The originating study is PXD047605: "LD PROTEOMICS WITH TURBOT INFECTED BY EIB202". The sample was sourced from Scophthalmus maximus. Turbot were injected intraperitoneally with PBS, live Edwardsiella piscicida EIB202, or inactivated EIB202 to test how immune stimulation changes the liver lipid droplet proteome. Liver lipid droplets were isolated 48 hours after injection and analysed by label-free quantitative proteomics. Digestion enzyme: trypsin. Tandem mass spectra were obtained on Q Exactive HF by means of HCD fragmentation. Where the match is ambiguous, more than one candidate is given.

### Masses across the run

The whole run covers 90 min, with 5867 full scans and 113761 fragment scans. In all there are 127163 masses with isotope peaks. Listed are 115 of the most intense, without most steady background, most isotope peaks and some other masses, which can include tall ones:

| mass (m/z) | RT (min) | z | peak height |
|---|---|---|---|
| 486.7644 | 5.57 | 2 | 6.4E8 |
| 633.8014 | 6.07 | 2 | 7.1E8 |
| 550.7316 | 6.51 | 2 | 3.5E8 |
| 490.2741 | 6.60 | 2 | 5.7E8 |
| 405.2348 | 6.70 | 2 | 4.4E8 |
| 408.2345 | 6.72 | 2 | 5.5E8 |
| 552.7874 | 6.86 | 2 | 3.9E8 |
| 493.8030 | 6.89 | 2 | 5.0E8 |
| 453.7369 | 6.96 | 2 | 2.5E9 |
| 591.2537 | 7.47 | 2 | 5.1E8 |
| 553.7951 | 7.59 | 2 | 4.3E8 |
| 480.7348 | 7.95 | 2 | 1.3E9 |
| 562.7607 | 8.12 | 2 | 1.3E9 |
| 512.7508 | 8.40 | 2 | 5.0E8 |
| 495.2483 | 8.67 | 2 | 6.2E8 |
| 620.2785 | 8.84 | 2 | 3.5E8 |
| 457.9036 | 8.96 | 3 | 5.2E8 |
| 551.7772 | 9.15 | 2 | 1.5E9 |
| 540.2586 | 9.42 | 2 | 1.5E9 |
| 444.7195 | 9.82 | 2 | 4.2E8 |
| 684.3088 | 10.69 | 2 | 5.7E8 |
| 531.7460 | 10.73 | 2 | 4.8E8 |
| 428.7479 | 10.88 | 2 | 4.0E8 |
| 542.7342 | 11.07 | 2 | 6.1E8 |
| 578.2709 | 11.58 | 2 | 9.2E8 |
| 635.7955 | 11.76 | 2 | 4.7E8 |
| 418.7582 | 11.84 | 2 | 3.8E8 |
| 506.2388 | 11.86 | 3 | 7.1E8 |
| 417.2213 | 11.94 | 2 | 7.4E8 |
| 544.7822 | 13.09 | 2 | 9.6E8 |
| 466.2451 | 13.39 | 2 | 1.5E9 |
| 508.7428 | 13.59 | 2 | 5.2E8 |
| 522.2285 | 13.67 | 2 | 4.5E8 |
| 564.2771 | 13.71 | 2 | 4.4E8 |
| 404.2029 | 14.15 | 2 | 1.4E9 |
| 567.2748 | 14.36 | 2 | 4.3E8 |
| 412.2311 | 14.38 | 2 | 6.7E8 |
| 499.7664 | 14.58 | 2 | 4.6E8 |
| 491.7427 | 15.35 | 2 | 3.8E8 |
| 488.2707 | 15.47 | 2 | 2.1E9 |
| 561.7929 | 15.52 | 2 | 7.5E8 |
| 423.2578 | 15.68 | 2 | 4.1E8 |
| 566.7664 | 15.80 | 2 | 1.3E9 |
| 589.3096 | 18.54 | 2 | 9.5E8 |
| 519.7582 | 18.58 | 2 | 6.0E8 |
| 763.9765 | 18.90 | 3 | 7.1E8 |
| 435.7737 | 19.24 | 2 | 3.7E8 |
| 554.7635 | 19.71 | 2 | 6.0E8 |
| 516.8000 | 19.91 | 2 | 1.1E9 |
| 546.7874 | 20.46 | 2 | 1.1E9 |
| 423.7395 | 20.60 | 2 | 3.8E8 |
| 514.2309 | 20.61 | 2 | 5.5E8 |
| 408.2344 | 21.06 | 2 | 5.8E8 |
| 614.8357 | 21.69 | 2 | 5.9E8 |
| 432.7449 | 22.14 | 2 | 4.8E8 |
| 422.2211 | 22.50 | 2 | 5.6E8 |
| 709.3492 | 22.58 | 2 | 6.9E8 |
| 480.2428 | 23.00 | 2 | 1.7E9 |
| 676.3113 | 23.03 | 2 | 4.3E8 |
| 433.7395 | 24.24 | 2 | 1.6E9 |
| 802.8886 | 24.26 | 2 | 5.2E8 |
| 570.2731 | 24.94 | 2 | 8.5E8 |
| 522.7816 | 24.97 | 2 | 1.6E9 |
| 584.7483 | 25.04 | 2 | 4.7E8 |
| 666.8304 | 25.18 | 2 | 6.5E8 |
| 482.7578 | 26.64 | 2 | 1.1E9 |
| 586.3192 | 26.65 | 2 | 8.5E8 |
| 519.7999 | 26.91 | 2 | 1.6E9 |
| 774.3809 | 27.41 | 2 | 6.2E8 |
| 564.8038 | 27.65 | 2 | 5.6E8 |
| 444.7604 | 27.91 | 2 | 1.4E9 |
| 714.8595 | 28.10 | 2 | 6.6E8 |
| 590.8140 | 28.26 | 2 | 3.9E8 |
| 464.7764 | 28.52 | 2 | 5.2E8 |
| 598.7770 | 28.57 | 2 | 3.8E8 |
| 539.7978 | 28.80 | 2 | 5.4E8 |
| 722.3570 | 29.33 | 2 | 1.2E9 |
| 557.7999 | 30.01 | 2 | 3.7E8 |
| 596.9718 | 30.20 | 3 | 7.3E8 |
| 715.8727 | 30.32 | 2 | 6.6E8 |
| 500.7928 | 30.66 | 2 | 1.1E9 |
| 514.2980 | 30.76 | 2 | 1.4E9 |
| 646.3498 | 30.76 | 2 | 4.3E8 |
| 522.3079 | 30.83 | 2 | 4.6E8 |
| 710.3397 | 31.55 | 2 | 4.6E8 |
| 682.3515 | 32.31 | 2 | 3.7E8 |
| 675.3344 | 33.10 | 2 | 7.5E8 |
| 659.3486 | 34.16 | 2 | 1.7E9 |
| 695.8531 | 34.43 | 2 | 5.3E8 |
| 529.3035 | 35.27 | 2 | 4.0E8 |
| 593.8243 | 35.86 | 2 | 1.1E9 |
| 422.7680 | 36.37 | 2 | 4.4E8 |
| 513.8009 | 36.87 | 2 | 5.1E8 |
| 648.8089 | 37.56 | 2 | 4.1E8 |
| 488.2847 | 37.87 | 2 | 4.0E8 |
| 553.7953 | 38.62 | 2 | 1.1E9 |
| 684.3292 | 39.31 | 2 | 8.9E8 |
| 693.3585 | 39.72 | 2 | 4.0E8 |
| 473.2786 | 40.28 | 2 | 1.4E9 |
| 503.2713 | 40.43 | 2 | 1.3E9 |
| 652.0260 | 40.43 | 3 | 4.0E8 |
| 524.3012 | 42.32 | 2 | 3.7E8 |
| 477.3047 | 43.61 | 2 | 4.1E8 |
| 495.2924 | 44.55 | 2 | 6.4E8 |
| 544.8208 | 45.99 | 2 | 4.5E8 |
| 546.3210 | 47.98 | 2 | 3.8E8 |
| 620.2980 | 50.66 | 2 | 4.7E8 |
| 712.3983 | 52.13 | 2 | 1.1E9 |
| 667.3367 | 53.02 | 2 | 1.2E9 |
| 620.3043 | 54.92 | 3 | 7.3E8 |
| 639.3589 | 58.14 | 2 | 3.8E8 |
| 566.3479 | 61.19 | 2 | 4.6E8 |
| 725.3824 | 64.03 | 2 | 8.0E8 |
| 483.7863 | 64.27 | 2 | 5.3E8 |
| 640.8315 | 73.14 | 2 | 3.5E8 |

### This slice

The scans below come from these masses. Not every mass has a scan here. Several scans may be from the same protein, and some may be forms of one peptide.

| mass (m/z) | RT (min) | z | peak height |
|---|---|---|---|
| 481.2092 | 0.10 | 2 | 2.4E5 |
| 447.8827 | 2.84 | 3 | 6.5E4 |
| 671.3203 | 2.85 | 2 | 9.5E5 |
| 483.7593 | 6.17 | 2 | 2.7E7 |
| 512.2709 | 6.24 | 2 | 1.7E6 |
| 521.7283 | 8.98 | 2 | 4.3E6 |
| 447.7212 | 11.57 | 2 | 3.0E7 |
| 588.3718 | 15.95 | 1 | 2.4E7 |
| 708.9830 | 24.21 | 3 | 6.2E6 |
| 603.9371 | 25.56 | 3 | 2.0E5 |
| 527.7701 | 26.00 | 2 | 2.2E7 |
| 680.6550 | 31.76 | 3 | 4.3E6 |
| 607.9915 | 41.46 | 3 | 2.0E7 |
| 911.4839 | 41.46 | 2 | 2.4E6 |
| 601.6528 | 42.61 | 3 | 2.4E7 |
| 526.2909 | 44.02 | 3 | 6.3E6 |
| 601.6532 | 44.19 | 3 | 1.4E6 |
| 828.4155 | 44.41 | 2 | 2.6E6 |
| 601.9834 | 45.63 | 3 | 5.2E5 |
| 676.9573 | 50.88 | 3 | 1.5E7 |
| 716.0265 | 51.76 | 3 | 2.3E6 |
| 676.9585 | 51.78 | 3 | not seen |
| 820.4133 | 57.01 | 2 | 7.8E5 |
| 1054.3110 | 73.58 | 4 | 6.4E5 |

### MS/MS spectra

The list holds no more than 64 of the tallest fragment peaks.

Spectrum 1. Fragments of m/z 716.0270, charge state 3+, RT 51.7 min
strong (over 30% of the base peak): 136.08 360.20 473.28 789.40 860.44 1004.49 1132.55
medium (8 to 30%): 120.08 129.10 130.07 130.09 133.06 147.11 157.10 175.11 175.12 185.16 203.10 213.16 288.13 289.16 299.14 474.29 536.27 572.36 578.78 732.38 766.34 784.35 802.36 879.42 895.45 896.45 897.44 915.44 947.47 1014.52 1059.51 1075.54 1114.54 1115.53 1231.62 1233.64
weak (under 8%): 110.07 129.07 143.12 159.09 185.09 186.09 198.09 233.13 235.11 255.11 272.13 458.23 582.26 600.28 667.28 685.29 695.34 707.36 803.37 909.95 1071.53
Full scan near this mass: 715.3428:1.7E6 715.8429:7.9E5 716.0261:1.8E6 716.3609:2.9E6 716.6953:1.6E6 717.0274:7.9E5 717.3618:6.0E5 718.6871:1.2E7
Proposed peptide: TTSYSYVIVGAGSAGC(cam)VLANR (99%)
Source protein: Choline dehydrogenase (CHDH, A0A8D3AK00)
Identified fragments: 175.12 y1+, 289.16 y2+, 360.20 y3+, 473.28 y4+, 572.36 y5+, 732.38 y6+, 789.40 y7+, 860.44 y8+, 947.47 y9+, 1004.49 y10+, 1075.54 y11+, 1132.55 y12+, 1231.62 y13+, 203.10 b2+, 802.36 b7+, 915.44 b8+, 1014.52 b9+, 1071.53 b10+, 1114.54 y12-H2O+, 1115.53 y12-NH3+, 185.09 b2-H2O+, 272.13 b3-H2O+, 685.29 b6-H2O+, 784.35 b7-H2O+, 897.44 b8-H2O+, 175.11 a2+, 129.07 internal GA, 129.10 internal VG-CO, 157.10 internal VG, 185.16 internal VI-CO, 186.09 internal AN, 213.16 internal VI, 136.08 Y immonium

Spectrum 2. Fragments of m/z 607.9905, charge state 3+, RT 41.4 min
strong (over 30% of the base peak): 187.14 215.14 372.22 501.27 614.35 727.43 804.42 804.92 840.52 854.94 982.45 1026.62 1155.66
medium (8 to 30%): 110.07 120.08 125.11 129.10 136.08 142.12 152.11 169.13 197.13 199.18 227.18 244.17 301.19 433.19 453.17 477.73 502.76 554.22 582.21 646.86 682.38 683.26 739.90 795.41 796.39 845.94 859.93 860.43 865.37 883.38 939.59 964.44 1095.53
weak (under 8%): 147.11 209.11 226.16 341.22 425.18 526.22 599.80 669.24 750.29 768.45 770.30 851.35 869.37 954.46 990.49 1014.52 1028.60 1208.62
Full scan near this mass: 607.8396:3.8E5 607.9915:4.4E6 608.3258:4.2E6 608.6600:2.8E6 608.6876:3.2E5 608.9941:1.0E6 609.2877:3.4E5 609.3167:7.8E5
Proposed peptide: LTEDAHESVLLLEAGPK (99%)
Source protein: Choline dehydrogenase (CHDH, A0A8D3AK00)
Identified fragments: 147.11 y1+, 244.17 y2+, 301.19 y3+, 372.22 y4+, 501.27 y5+, 614.35 y6+, 727.43 y7+, 840.52 y8+, 939.59 y9+, 1026.62 y10+, 1155.66 y11+, 646.86 y12++, 682.38 y13++, 739.90 y14++, 804.42 y15++, 854.94 y16++, 215.14 b2+, 883.38 b8+, 982.45 b9+, 1095.53 b10+, 1208.62 b11+, 129.10 y1-H2O+, 226.16 y2-H2O+, 795.41 y15-H2O++, 845.94 y16-H2O++, 197.13 b2-H2O+, 865.37 b8-H2O+, 433.19 b8-H2O++, 964.44 b9-H2O+, 187.14 a2+, 954.46 a9+, 199.18 internal LL-CO, 227.18 internal LL, 425.18 internal AHES, 110.07 H immonium, 804.92 y15++ isotope

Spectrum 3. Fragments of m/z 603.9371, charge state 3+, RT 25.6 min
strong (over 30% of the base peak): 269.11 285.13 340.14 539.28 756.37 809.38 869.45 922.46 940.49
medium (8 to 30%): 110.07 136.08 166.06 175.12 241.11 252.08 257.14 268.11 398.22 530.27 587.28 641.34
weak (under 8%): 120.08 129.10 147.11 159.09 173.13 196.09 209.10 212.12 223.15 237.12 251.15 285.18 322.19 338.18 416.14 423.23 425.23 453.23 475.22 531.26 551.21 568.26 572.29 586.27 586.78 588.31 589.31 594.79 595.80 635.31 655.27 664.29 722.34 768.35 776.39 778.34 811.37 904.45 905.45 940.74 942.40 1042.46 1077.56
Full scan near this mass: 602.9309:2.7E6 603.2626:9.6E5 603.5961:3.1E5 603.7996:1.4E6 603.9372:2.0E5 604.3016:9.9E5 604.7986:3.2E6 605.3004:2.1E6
Proposed peptide: MHM(ox)PAALTYNLC(cam)DEK (99%)
Source protein: Choline dehydrogenase (CHDH, A0A8D3AK00)
Identified fragments: 147.11 y1+, 551.21 y4+, 664.29 y5+, 778.34 y6+, 1042.46 y8+, 269.11 b2+, 416.14 b3+, 655.27 b6+, 768.35 b7+, 129.10 y1-H2O+, 241.11 a2+, 110.07 H immonium, 136.08 Y immonium
Apparently also in the isolation window: FHLSSPDTFR, 2+, precursor 603.80. Ions: 175.12 y1+, 285.13 b2+, 322.19 y2+, 398.22 b3+, 423.23 y3+, 635.31 y5+, 722.34 y6+, 809.38 y7+, 922.46 y8+

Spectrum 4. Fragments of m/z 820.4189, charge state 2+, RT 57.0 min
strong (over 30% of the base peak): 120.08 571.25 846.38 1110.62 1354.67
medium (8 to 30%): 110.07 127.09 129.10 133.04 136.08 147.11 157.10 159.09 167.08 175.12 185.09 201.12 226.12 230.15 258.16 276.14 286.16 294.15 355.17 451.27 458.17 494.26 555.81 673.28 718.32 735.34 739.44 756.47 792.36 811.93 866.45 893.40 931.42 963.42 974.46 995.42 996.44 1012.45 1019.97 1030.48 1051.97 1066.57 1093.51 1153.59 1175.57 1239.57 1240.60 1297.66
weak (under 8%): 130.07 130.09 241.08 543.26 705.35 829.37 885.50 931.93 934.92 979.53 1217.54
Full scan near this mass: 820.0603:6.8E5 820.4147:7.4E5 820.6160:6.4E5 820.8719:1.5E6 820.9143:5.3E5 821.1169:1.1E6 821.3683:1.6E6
Proposed peptide: VWGGSSSLNAMVYIR (99%)
Source protein: Choline dehydrogenase (CHDH, A0A8D3AK00)
Identified fragments: 175.12 y1+, 451.27 y3+, 866.45 y7+, 979.53 y8+, 1066.57 y9+, 1153.59 y10+, 1297.66 y12+, 1354.67 y13+, 286.16 b2+, 258.16 a2+, 136.08 Y immonium, 159.09 W immonium

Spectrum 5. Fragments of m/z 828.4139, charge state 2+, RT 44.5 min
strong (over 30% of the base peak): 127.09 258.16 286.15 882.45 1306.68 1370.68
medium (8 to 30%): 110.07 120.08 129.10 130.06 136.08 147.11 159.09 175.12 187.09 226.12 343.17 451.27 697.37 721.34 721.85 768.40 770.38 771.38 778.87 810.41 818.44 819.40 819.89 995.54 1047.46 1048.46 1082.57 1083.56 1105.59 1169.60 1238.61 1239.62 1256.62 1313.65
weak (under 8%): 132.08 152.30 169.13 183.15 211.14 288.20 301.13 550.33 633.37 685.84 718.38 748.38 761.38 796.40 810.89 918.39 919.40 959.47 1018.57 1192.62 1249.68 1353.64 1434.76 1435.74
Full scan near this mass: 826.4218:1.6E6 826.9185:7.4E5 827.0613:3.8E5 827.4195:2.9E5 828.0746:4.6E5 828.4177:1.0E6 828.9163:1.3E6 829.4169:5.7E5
Compared with scan 4, the neutral mass is about 15.99 Da heavier. Recurring here: that scan's b2+, y1+ and y3+. Shifted by that mass: scan 4's y7+ to 882.45, y8+ to 995.54, y9+ to 1082.57, y10+ to 1169.60, y12+ to 1313.65.
Proposed peptide: VWGGSSSLNAM(ox)VYIR (99%)
Source protein: Choline dehydrogenase (CHDH, A0A8D3AK00)
Identified fragments: 175.12 y1+, 288.20 y2+, 451.27 y3+, 550.33 y4+, 697.37 y5+, 768.40 y6+, 882.45 y7+, 995.54 y8+, 1082.57 y9+, 1169.60 y10+, 1256.62 y11+, 1313.65 y12+, 1370.68 y13+, 685.84 y13++, 778.87 y14++, 286.15 b2+, 343.17 b3+, 959.47 b10+, 1018.57 y9-CH4SO+, 1238.61 y11-H2O+, 1239.62 y11-NH3+, 1306.68 y13-CH4SO+, 1353.64 y13-NH3+, 770.38 y14-NH3++, 258.16 a2+, 819.40 parent-H2O++, 819.89 parent-NH3++, 301.13 internal WGG, 136.08 Y immonium, 159.09 W immonium

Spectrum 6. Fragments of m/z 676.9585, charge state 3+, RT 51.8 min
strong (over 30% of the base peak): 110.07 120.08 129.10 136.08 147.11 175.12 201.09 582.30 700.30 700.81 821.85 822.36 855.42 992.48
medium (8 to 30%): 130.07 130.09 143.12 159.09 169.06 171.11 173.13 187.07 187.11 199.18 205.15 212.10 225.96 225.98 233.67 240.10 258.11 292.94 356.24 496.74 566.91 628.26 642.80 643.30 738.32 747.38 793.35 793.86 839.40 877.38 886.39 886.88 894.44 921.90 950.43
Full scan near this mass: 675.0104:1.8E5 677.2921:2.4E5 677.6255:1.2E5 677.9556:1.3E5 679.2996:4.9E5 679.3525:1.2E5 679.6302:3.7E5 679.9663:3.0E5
Proposed peptide: EGAEGWDYEHC(cam)LPYFR (99%)
Source protein: Choline dehydrogenase (CHDH, A0A8D3AK00)
Identified fragments: 175.12 y1+, 582.30 y4+, 855.42 y6+, 992.48 y7+, 496.74 y7++, 642.80 y9++, 700.30 y10++, 793.35 y11++, 821.85 y12++, 886.39 y13++, 921.90 y14++, 187.07 b2+, 258.11 b3+, 877.38 y13-H2O++, 169.06 b2-H2O+, 240.10 b3-H2O+, 201.09 internal AE, 110.07 H immonium, 120.08 F immonium, 136.08 Y immonium, 159.09 W immonium, 643.30 y9++ isotope, 700.81 y10++ isotope, 822.36 y12++ isotope

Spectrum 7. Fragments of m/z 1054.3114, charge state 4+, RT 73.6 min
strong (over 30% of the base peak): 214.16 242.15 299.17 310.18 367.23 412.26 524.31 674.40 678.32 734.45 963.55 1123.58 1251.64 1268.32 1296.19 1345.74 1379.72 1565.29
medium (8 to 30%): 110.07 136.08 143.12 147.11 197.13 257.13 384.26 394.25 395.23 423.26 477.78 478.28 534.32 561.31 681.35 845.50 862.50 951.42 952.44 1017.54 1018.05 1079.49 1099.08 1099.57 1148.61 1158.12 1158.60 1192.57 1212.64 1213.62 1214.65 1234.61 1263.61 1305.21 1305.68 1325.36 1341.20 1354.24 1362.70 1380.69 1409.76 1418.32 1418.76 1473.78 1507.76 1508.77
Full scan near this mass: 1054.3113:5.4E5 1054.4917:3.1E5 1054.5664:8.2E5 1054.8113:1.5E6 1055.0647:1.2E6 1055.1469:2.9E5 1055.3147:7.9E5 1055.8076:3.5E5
Proposed peptide: QLGIPVVQHLPGVGSNLQDHLELYVQQQC(cam)TQPITLYK (90%)
Source protein: Choline dehydrogenase (CHDH, A0A8D3AK00)
Identified fragments: 147.11 y1+, 310.18 y2+, 423.26 y3+, 524.31 y4+, 734.45 y6+, 862.50 y7+, 963.55 y8+, 1123.58 y9+, 1251.64 y10+, 1507.76 y12+, 1565.29 y27++, 1268.32 y33+++, 242.15 b2+, 299.17 b3+, 412.26 b4+, 1354.24 b25++, 1234.61 y10-NH3+, 681.35 y11-H2O++, 394.25 b4-H2O+, 395.23 b4-NH3+, 477.78 b9-H2O++, 478.28 b9-NH3++, 534.32 b10-H2O++, 1158.12 b22-NH3++, 1214.65 b23-NH3++, 1296.19 b24-NH3++, 1409.76 b26-NH3++, 1473.78 b27-NH3++, 214.16 a2+, 384.26 a4+, 197.13 internal PV, 257.13 internal QQ, 367.23 internal GIPV, 561.31 internal PVVQH, 674.40 internal PVVQHL, 110.07 H immonium, 136.08 Y immonium, 1508.77 y12+ isotope

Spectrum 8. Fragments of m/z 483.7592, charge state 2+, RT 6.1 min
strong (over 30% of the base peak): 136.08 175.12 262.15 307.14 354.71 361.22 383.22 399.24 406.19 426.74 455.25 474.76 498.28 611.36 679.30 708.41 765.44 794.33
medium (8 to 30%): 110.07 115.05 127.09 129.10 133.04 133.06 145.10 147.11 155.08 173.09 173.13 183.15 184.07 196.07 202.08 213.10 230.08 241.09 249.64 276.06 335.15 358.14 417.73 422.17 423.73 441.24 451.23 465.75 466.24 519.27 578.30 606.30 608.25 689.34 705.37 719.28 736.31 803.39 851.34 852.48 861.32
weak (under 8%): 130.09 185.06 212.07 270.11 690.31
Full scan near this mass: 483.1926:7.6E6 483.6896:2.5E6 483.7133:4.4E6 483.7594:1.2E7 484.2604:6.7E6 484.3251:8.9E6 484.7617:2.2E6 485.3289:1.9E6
Proposed peptide: GGSGPLHVSR (99%)
Source protein: Choline dehydrogenase (CHDH, A0A8D3AK00)
Identified fragments: 175.12 y1+, 262.15 y2+, 361.22 y3+, 498.28 y4+, 611.36 y5+, 708.41 y6+, 354.71 y6++, 383.22 y7++, 426.74 y8++, 455.25 y9++, 115.05 b2+, 202.08 b3+, 606.30 b7+, 705.37 b8+, 417.73 y8-H2O++, 184.07 b3-H2O+, 241.09 b4-H2O+, 451.23 b6-H2O+, 578.30 a7+, 474.76 parent-H2O++, 127.09 internal GP-CO, 155.08 internal GP, 110.07 H immonium
Apparently also in the isolation window: ATDC(cam)LAC(cam)R, 2+, precursor 483.71. Ions: 173.09 b2+, 335.15 y2+, 406.19 y3+, 519.27 y4+, 679.30 y5+, 794.33 y6+

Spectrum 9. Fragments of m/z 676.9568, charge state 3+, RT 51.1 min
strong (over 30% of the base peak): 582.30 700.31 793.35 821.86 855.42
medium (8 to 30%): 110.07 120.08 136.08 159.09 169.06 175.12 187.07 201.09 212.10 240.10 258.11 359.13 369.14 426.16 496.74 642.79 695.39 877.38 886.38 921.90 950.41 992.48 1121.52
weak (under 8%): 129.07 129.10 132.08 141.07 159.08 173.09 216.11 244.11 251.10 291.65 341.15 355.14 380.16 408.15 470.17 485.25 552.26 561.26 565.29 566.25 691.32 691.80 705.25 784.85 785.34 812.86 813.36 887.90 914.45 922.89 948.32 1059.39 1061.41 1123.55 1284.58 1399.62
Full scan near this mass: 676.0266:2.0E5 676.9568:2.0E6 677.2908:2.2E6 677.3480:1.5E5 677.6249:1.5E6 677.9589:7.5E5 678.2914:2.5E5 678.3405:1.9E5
The same precursor as scan 6. Shared peaks include that scan's y7+, y7++, y9++, y10++, y11++, y12++, y13++ and y14++.
Proposed peptide: EGAEGWDYEHC(cam)LPYFR (99%)
Source protein: Choline dehydrogenase (CHDH, A0A8D3AK00)
Identified fragments: 175.12 y1+, 485.25 y3+, 582.30 y4+, 291.65 y4++, 695.39 y5+, 855.42 y6+, 992.48 y7+, 496.74 y7++, 1121.52 y8+, 561.26 y8++, 1284.58 y9+, 642.79 y9++, 1399.62 y10+, 700.31 y10++, 793.35 y11++, 821.86 y12++, 886.38 y13++, 921.90 y14++, 950.41 y15++, 187.07 b2+, 258.11 b3+, 552.26 y8-H2O++, 877.38 y13-H2O++, 169.06 b2-H2O+, 240.10 b3-H2O+, 369.14 b4-H2O+, 426.16 b5-H2O+, 159.08 a2+, 129.07 internal GA, 173.09 internal AE-CO, 201.09 internal AE, 216.11 internal GW-CO, 244.11 internal GW, 359.13 internal GWD, 110.07 H immonium, 120.08 F immonium, 136.08 Y immonium, 159.09 W immonium

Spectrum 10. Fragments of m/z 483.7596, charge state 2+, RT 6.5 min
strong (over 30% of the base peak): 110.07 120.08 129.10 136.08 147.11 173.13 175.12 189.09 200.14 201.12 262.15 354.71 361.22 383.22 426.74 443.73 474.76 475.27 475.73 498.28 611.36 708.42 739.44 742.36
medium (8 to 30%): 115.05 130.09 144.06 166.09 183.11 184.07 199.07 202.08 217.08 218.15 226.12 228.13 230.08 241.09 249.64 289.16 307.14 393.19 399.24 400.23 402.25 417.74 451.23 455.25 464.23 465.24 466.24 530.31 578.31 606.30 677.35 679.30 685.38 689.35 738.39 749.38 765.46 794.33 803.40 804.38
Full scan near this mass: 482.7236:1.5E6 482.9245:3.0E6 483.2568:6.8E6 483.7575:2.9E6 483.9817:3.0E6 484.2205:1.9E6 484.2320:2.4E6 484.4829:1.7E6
The same precursor as scan 8 and at about the same time. The peaks in common include scan 8's y3+, y4+, y5+, y6+, y6++, y7++, y8++ and y9++.
Proposed peptide: GGSGPLHVSR (99%)
Source protein: Choline dehydrogenase (CHDH, A0A8D3AK00)
Identified fragments: 175.12 y1+, 262.15 y2+, 361.22 y3+, 498.28 y4+, 611.36 y5+, 708.42 y6+, 354.71 y6++, 383.22 y7++, 426.74 y8++, 455.25 y9++, 115.05 b2+, 202.08 b3+, 606.30 b7+, 417.74 y8-H2O++, 184.07 b3-H2O+, 241.09 b4-H2O+, 451.23 b6-H2O+, 578.31 a7+, 110.07 H immonium

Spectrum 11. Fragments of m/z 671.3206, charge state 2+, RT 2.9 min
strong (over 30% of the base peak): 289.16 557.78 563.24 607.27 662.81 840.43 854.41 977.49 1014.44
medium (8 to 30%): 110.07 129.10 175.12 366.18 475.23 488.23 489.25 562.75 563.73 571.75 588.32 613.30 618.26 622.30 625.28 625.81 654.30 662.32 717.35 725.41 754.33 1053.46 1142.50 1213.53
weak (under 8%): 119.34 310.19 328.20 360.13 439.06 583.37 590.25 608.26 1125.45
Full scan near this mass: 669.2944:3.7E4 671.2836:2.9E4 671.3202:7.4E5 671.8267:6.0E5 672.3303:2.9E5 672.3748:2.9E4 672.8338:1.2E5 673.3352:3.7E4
Proposed peptide: KAQC(cam)HELGENR (99%)
Source protein: Choline dehydrogenase (CHDH, A0A8D3AK00)
Identified fragments: 175.12 y1+, 289.16 y2+, 717.35 y6+, 854.41 y7+, 1014.44 y8+, 1142.50 y9+, 571.75 y9++, 1213.53 y10+, 607.27 y10++, 328.20 b3+, 488.23 b4+, 625.28 b5+, 754.33 b6+, 562.75 y9-H2O++, 563.24 y9-NH3++, 310.19 b3-H2O+, 608.26 b5-NH3+, 662.81 parent-NH3++, 360.13 internal AQC(cam), 110.07 H immonium

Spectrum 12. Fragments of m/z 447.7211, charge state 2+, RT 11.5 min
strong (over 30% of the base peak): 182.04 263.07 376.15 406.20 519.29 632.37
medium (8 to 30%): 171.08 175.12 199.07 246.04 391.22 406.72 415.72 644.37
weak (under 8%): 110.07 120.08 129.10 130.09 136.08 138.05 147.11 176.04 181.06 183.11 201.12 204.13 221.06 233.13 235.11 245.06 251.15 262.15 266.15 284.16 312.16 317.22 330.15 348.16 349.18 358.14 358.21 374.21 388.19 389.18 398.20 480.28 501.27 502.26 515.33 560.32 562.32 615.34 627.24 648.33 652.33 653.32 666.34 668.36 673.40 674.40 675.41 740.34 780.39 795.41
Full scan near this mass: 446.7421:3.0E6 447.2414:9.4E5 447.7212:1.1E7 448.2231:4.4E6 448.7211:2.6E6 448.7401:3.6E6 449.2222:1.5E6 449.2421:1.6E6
Proposed peptide: DM(ox)LLGSSR (99%)
Source protein: Choline dehydrogenase (CHDH, A0A8D3AK00)
Identified fragments: 175.12 y1+, 262.15 y2+, 349.18 y3+, 406.20 y4+, 519.29 y5+, 632.37 y6+, 263.07 b2+, 376.15 b3+, 388.19 y4-H2O+, 501.27 y5-H2O+, 502.26 y5-NH3+, 615.34 y6-NH3+, 199.07 b2-CH4SO+, 245.06 b2-H2O+, 312.16 b3-CH4SO+, 358.14 b3-H2O+, 348.16 a3+, 415.72 parent-CH4SO++, 374.21 internal M(ox)LL

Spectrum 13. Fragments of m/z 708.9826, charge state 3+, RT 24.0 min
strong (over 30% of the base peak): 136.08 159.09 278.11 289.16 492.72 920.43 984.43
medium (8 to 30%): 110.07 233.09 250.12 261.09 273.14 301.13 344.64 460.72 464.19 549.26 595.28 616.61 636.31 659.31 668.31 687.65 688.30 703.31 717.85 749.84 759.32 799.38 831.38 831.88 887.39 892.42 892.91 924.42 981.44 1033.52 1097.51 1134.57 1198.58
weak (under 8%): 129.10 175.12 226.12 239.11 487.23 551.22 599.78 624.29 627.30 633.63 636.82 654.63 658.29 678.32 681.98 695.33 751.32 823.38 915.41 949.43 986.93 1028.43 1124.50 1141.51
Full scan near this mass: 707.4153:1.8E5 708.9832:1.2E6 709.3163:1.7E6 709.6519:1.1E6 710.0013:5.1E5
Proposed peptide: YNWYYHTLPQAHM(ox)DNR (99%)
Source protein: Choline dehydrogenase (CHDH, A0A8D3AK00)
Identified fragments: 175.12 y1+, 289.16 y2+, 551.22 y4+, 344.64 y5++, 759.32 y6+, 887.39 y7+, 984.43 y8+, 492.72 y8++, 1097.51 y9+, 549.26 y9++, 1198.58 y10+, 599.78 y10++, 668.31 y11++, 749.84 y12++, 831.38 y13++, 924.42 y14++, 616.61 y14+++, 981.44 y15++, 654.63 y15+++, 278.11 b2+, 464.19 b3+, 1028.43 b7+, 1141.51 b8+, 487.23 y4-CH4SO+, 624.29 y5-CH4SO+, 695.33 y6-CH4SO+, 823.38 y7-CH4SO+, 920.43 y8-CH4SO+, 460.72 y8-CH4SO++, 1033.52 y9-CH4SO+, 1134.57 y10-CH4SO+, 659.31 y11-H2O++, 717.85 y12-CH4SO++, 799.38 y13-CH4SO++, 892.42 y14-CH4SO++, 915.41 y14-H2O++, 261.09 b2-NH3+, 1124.50 b8-NH3+, 250.12 a2+, 687.65 parent-CH4SO+++, 703.31 parent-NH3+++, 226.12 internal PQ, 239.11 internal HT, 273.14 internal NW-CO, 301.13 internal NW, 110.07 H immonium, 136.08 Y immonium, 159.09 W immonium, 831.88 y13++ isotope

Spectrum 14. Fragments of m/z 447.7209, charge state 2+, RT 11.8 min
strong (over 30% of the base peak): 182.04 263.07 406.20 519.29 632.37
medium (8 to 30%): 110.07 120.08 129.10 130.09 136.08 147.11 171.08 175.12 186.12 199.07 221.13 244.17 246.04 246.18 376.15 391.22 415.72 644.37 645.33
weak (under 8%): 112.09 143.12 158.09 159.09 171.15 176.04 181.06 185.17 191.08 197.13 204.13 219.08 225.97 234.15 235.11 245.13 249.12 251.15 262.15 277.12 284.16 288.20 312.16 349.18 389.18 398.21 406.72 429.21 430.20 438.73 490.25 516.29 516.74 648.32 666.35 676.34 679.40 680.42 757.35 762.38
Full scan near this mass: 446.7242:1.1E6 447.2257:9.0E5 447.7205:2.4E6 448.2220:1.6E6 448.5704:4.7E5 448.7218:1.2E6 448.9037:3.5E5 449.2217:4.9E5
The same precursor as scan 12 and at about the same time. The peaks in common include that scan's b2+, b3+, y1+, y2+, y3+, y4+, y5+ and y6+.
Proposed peptide: DM(ox)LLGSSR (99%)
Source protein: Choline dehydrogenase (CHDH, A0A8D3AK00)
Identified fragments: 175.12 y1+, 262.15 y2+, 349.18 y3+, 406.20 y4+, 519.29 y5+, 632.37 y6+, 263.07 b2+, 376.15 b3+, 158.09 y1-NH3+, 245.13 y2-NH3+, 389.18 y4-NH3+, 762.38 y7-NH3+, 199.07 b2-CH4SO+, 312.16 b3-CH4SO+, 415.72 parent-CH4SO++, 112.09 R-NH3 immonium

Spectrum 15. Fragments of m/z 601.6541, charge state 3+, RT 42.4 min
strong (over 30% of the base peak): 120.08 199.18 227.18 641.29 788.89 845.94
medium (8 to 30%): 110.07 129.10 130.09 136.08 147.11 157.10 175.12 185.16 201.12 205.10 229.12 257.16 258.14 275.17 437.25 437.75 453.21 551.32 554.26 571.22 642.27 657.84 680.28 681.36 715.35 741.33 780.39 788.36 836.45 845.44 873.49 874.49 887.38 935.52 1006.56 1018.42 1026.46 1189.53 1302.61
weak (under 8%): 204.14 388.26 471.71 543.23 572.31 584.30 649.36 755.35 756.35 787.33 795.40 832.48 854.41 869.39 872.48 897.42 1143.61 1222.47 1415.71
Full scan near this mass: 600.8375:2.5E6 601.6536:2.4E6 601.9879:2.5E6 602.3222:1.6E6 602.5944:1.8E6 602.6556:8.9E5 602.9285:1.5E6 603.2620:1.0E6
Proposed peptide: ILFDGNHAVGVEYIQK (99%)
Source protein: Choline dehydrogenase (CHDH, A0A8D3AK00)
Identified fragments: 147.11 y1+, 275.17 y2+, 388.26 y3+, 551.32 y4+, 836.45 y7+, 935.52 y8+, 1006.56 y9+, 1143.61 y10+, 572.31 y10++, 657.84 y12++, 715.35 y13++, 788.89 y14++, 845.44 y15++, 227.18 b2+, 1415.71 b13+, 129.10 y1-H2O+, 130.09 y1-NH3+, 257.16 y2-H2O+, 258.14 y2-NH3+, 780.39 y14-NH3++, 199.18 a2+, 157.10 internal VG, 201.12 internal VE-CO, 229.12 internal VE, 110.07 H immonium, 120.08 F immonium, 136.08 Y immonium, 845.94 y15++ isotope

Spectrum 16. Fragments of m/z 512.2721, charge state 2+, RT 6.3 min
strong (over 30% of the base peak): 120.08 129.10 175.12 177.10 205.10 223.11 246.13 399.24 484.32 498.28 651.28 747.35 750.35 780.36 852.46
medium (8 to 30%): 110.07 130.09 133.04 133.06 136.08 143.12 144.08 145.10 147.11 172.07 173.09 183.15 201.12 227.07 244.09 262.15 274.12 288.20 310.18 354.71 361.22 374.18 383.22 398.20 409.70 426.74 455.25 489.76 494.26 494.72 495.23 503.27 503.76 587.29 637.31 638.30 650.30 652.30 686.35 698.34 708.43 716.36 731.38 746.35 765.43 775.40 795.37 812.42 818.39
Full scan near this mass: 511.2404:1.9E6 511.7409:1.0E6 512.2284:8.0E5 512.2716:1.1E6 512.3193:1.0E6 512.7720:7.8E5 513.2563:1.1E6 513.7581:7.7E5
Relative to scan 10, this peptide measures about 57.03 Da heavier. Shared peaks include scan 10's y1+, y2+, y3+, y4+, y6++, y7++, y8++ and y9++. Shifted by that mass: that scan's b2+ to 172.07, y6+ to 765.43 (y7+ here).
Proposed peptide: (cam)-GGSGPLHVSR (85%); anything else (15%)
Source protein: Choline dehydrogenase (CHDH, A0A8D3AK00)
Identified fragments: 175.12 y1+, 262.15 y2+, 361.22 y3+, 498.28 y4+, 354.71 y6++, 765.43 y7+, 383.22 y7++, 852.46 y8+, 426.74 y8++, 455.25 y9++, 172.07 b2+, 144.08 a2+, 503.76 parent-NH3++, 110.07 H immonium

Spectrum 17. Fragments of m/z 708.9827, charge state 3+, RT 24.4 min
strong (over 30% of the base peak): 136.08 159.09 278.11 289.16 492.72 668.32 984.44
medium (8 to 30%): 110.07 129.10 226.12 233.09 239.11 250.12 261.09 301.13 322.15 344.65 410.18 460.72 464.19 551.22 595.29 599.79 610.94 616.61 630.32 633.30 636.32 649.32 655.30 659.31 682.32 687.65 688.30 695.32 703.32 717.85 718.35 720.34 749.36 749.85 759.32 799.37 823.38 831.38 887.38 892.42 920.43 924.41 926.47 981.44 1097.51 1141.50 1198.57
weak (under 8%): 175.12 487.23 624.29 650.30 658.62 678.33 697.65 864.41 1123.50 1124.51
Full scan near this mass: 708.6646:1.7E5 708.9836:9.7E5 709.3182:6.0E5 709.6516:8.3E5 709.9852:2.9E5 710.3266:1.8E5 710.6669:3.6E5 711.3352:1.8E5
The same precursor as scan 13 and at about the same time. Recurring here: scan 13's y10+, y10++, y11++, y12++, y13++, y14++, y14+++ and y15++.
Proposed peptide: YNWYYHTLPQAHM(ox)DNR (99%)
Source protein: Choline dehydrogenase (CHDH, A0A8D3AK00)
Identified fragments: 175.12 y1+, 289.16 y2+, 551.22 y4+, 344.65 y5++, 759.32 y6+, 887.38 y7+, 984.44 y8+, 492.72 y8++, 1097.51 y9+, 1198.57 y10+, 599.79 y10++, 668.32 y11++, 749.85 y12++, 831.38 y13++, 924.41 y14++, 616.61 y14+++, 981.44 y15++, 278.11 b2+, 464.19 b3+, 1141.50 b8+, 487.23 y4-CH4SO+, 624.29 y5-CH4SO+, 695.32 y6-CH4SO+, 823.38 y7-CH4SO+, 920.43 y8-CH4SO+, 460.72 y8-CH4SO++, 636.32 y11-CH4SO++, 659.31 y11-H2O++, 717.85 y12-CH4SO++, 892.42 y14-CH4SO++, 261.09 b2-NH3+, 1123.50 b8-H2O+, 250.12 a2+, 687.65 parent-CH4SO+++, 703.32 parent-NH3+++, 226.12 internal PQ, 239.11 internal HT, 301.13 internal NW, 110.07 H immonium, 136.08 Y immonium, 159.09 W immonium, 718.35 y12-CH4SO++ isotope, 1124.51 b8-H2O+ isotope

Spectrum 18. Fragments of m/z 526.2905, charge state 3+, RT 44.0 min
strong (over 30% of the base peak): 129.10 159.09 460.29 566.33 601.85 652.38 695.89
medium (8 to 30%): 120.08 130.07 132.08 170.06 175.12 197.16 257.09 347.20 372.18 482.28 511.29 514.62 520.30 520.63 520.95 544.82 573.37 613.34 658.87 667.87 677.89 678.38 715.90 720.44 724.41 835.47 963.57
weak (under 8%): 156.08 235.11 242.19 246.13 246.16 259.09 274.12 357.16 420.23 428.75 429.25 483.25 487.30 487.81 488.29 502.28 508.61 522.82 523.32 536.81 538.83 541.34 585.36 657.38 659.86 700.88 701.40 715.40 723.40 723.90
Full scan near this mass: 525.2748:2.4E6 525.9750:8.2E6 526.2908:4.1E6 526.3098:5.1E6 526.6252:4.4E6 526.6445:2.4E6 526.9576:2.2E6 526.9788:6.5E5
Proposed peptide: WSTASAYLRPVLGR (99%)
Source protein: Choline dehydrogenase (CHDH, A0A8D3AK00)
Identified fragments: 175.12 y1+, 541.34 y5+, 487.30 y8++, 522.82 y9++, 566.33 y10++, 601.85 y11++, 652.38 y12++, 695.89 y13++, 274.12 b2+, 357.16 b3-H2O+, 246.13 a2+, 159.09 W immonium, 523.32 y9++ isotope
Apparently also in the isolation window: KIEEIKDFLLTAR, 3+, precursor 525.97. Ions: 242.19 b2+, 246.16 y2+, 347.20 y3+, 460.29 y4+, 573.37 y5+, 720.44 y6+, 835.47 y7+, 963.57 y8+

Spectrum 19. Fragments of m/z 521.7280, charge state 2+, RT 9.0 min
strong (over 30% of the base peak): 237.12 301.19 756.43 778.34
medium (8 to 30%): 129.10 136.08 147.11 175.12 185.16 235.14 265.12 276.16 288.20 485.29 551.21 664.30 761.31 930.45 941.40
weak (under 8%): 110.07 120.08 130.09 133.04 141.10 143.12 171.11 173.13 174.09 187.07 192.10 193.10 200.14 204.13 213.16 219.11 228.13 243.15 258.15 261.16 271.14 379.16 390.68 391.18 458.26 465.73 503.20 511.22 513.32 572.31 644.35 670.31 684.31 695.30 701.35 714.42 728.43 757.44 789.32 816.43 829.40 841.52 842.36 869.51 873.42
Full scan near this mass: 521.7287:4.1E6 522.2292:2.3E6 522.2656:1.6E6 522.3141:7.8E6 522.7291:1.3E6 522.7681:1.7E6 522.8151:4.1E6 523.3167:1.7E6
Against scan 3, this peptide measures about 767.35 Da lighter. The peaks in common include scan 3's y1+, y4+, y5+ and y6+.
Proposed peptide: TYNLC(cam)DEK (99%)
Source protein: Choline dehydrogenase (CHDH, A0A8D3AK00)
Identified fragments: 147.11 y1+, 276.16 y2+, 391.18 y3+, 551.21 y4+, 664.30 y5+, 778.34 y6+, 941.40 y7+, 265.12 b2+, 379.16 b3+, 129.10 y1-H2O+, 130.09 y1-NH3+, 258.15 y2-H2O+, 761.31 y6-NH3+, 237.12 a2+, 200.14 internal NL-CO, 228.13 internal NL, 133.04 C(cam) immonium, 136.08 Y immonium

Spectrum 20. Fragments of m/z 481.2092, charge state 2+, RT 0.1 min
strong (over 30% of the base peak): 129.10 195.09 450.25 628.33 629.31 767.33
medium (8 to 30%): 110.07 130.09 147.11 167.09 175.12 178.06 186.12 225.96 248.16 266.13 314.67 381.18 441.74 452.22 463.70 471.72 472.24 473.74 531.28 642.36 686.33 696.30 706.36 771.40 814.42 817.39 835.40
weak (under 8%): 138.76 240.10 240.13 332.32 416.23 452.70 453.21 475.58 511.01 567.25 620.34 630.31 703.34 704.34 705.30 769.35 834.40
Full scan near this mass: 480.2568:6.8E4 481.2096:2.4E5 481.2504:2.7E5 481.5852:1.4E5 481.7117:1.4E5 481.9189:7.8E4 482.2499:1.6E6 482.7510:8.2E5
Proposed peptide: GHAEDYNR (99%)
Source protein: Choline dehydrogenase (CHDH, A0A8D3AK00)
Identified fragments: 175.12 y1+, 452.22 y3+, 567.25 y4+, 696.30 y5+, 767.33 y6+, 452.70 y7++, 195.09 b2+, 266.13 b3+, 167.09 a2+, 110.07 H immonium

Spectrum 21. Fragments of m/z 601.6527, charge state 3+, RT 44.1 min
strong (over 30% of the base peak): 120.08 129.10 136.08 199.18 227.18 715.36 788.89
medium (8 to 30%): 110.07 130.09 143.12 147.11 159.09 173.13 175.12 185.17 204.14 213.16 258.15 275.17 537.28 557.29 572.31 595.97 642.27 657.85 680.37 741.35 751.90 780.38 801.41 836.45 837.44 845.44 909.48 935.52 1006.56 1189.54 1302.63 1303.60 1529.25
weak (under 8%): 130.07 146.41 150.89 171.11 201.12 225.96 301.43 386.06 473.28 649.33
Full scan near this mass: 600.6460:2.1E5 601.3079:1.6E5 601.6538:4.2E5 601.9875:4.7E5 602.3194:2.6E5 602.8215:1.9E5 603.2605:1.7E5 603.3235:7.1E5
Same precursor as scan 15, but 2 min later. Recurring here: scan 15's y7+, y8+, y9+, y10++, y12++, y13++, y14++ and y15++.
Proposed peptide: ILFDGNHAVGVEYIQK (99%)
Source protein: Choline dehydrogenase (CHDH, A0A8D3AK00)
Identified fragments: 147.11 y1+, 275.17 y2+, 680.37 y5+, 836.45 y7+, 935.52 y8+, 1006.56 y9+, 572.31 y10++, 657.85 y12++, 715.36 y13++, 788.89 y14++, 845.44 y15++, 227.18 b2+, 129.10 y1-H2O+, 130.09 y1-NH3+, 258.15 y2-NH3+, 649.33 y12-NH3++, 199.18 a2+, 143.12 internal AV-CO, 171.11 internal AV, 110.07 H immonium, 120.08 F immonium, 136.08 Y immonium

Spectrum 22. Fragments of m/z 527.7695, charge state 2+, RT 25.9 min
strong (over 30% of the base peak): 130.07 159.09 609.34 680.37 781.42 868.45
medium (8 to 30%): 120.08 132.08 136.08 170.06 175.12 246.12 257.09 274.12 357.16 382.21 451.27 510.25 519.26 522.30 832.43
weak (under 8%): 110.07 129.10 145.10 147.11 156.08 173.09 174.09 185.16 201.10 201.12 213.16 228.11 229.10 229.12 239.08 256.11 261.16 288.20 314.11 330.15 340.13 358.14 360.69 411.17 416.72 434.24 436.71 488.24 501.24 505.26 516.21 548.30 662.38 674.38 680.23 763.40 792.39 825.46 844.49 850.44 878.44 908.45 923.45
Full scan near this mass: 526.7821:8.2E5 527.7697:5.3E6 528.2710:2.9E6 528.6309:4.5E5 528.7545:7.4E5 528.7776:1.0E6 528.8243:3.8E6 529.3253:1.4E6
Proposed peptide: WSTASAYLR (99%)
Source protein: Choline dehydrogenase (CHDH, A0A8D3AK00)
Identified fragments: 175.12 y1+, 288.20 y2+, 451.27 y3+, 522.30 y4+, 609.34 y5+, 680.37 y6+, 781.42 y7+, 868.45 y8+, 274.12 b2+, 434.24 y3-NH3+, 382.21 y7-H2O++, 850.44 y8-H2O+, 256.11 b2-H2O+, 357.16 b3-H2O+, 246.12 a2+, 519.26 parent-NH3++, 145.10 internal TA-CO, 173.09 internal TA, 136.08 Y immonium, 159.09 W immonium

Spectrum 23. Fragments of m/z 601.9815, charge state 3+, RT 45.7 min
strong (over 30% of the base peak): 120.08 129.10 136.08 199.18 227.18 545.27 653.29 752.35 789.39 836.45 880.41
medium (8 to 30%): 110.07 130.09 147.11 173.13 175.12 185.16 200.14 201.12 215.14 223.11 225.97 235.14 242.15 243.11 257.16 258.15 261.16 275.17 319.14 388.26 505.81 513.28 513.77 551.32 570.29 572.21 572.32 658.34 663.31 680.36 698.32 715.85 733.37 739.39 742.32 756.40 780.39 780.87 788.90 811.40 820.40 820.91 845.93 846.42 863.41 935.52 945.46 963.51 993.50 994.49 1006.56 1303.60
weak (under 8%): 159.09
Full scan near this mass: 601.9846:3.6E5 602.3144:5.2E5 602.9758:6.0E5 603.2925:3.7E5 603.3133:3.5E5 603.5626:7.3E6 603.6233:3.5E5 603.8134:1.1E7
Compared with scan 15, the neutral mass is about 0.98 Da heavier. Shared peaks include scan 15's y1+, y2+, y3+, y4+, y7+, y8+, y9+ and y10++. Moved by the same mass, divided by the ion's charge: that scan's y12++ to 658.34, y13++ to 715.85, y14++ to 789.39, y15++ to 845.93.
Proposed peptide: ILFDGN(deam)HAVGVEYIQK (95%)
Source protein: Choline dehydrogenase (CHDH, A0A8D3AK00)
Identified fragments: 147.11 y1+, 275.17 y2+, 388.26 y3+, 551.32 y4+, 680.36 y5+, 836.45 y7+, 935.52 y8+, 1006.56 y9+, 572.32 y10++, 658.34 y12++, 715.85 y13++, 789.39 y14++, 845.93 y15++, 227.18 b2+, 129.10 y1-H2O+, 130.09 y1-NH3+, 257.16 y2-H2O+, 258.15 y2-NH3+, 780.39 y14-H2O++, 780.87 y14-NH3++, 820.40 b15-H2O++, 820.91 b15-NH3++, 199.18 a2+, 242.15 internal IQ, 110.07 H immonium, 120.08 F immonium, 136.08 Y immonium, 846.42 y15++ isotope

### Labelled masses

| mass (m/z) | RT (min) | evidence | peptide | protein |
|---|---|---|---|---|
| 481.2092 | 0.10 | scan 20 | GHAEDYNR | CHDH |
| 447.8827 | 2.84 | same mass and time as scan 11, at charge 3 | KAQC(cam)HELGENR | CHDH |
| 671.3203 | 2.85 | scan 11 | KAQC(cam)HELGENR | CHDH |
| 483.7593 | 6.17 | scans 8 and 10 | GGSGPLHVSR | CHDH |
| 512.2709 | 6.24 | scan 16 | (cam)-GGSGPLHVSR | CHDH |
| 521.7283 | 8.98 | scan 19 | TYNLC(cam)DEK | CHDH |
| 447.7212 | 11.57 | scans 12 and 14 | DM(ox)LLGSSR | CHDH |
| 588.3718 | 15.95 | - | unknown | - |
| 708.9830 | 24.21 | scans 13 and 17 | YNWYYHTLPQAHM(ox)DNR | CHDH |
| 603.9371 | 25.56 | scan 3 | MHM(ox)PAALTYNLC(cam)DEK | CHDH |
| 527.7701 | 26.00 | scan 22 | WSTASAYLR | CHDH |
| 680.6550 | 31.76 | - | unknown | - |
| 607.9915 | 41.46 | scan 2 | LTEDAHESVLLLEAGPK | CHDH |
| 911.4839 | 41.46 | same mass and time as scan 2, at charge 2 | LTEDAHESVLLLEAGPK | CHDH |
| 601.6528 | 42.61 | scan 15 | ILFDGNHAVGVEYIQK | CHDH |
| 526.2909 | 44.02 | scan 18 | WSTASAYLRPVLGR | CHDH |
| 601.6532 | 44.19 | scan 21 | ILFDGNHAVGVEYIQK | CHDH |
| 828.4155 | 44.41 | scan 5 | VWGGSSSLNAM(ox)VYIR | CHDH |
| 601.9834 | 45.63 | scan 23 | ILFDGN(deam)HAVGVEYIQK | CHDH |
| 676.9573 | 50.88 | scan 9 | EGAEGWDYEHC(cam)LPYFR | CHDH |
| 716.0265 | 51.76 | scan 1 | TTSYSYVIVGAGSAGC(cam)VLANR | CHDH |
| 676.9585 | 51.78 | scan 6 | EGAEGWDYEHC(cam)LPYFR | CHDH |
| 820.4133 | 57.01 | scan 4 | VWGGSSSLNAMVYIR | CHDH |
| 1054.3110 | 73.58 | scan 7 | QLGIPVVQHLPGVGSNLQDHLELYVQQQC(cam)TQPITLYK | CHDH |

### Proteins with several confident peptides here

- Scans 1, 2, 3, 4, 5, 6, 7, 8, 9, 10, 11, 12, 13, 14, 15, 16, 17, 18, 19, 20, 21, 22 and 23: 15 peptides of Choline dehydrogenase (CHDH, A0A8D3AK00). These scans cover residues 73-118, 123-153, 162-184, 188-214, 217-226, 273-286, 300-315 and 353-389 of its 629 residues.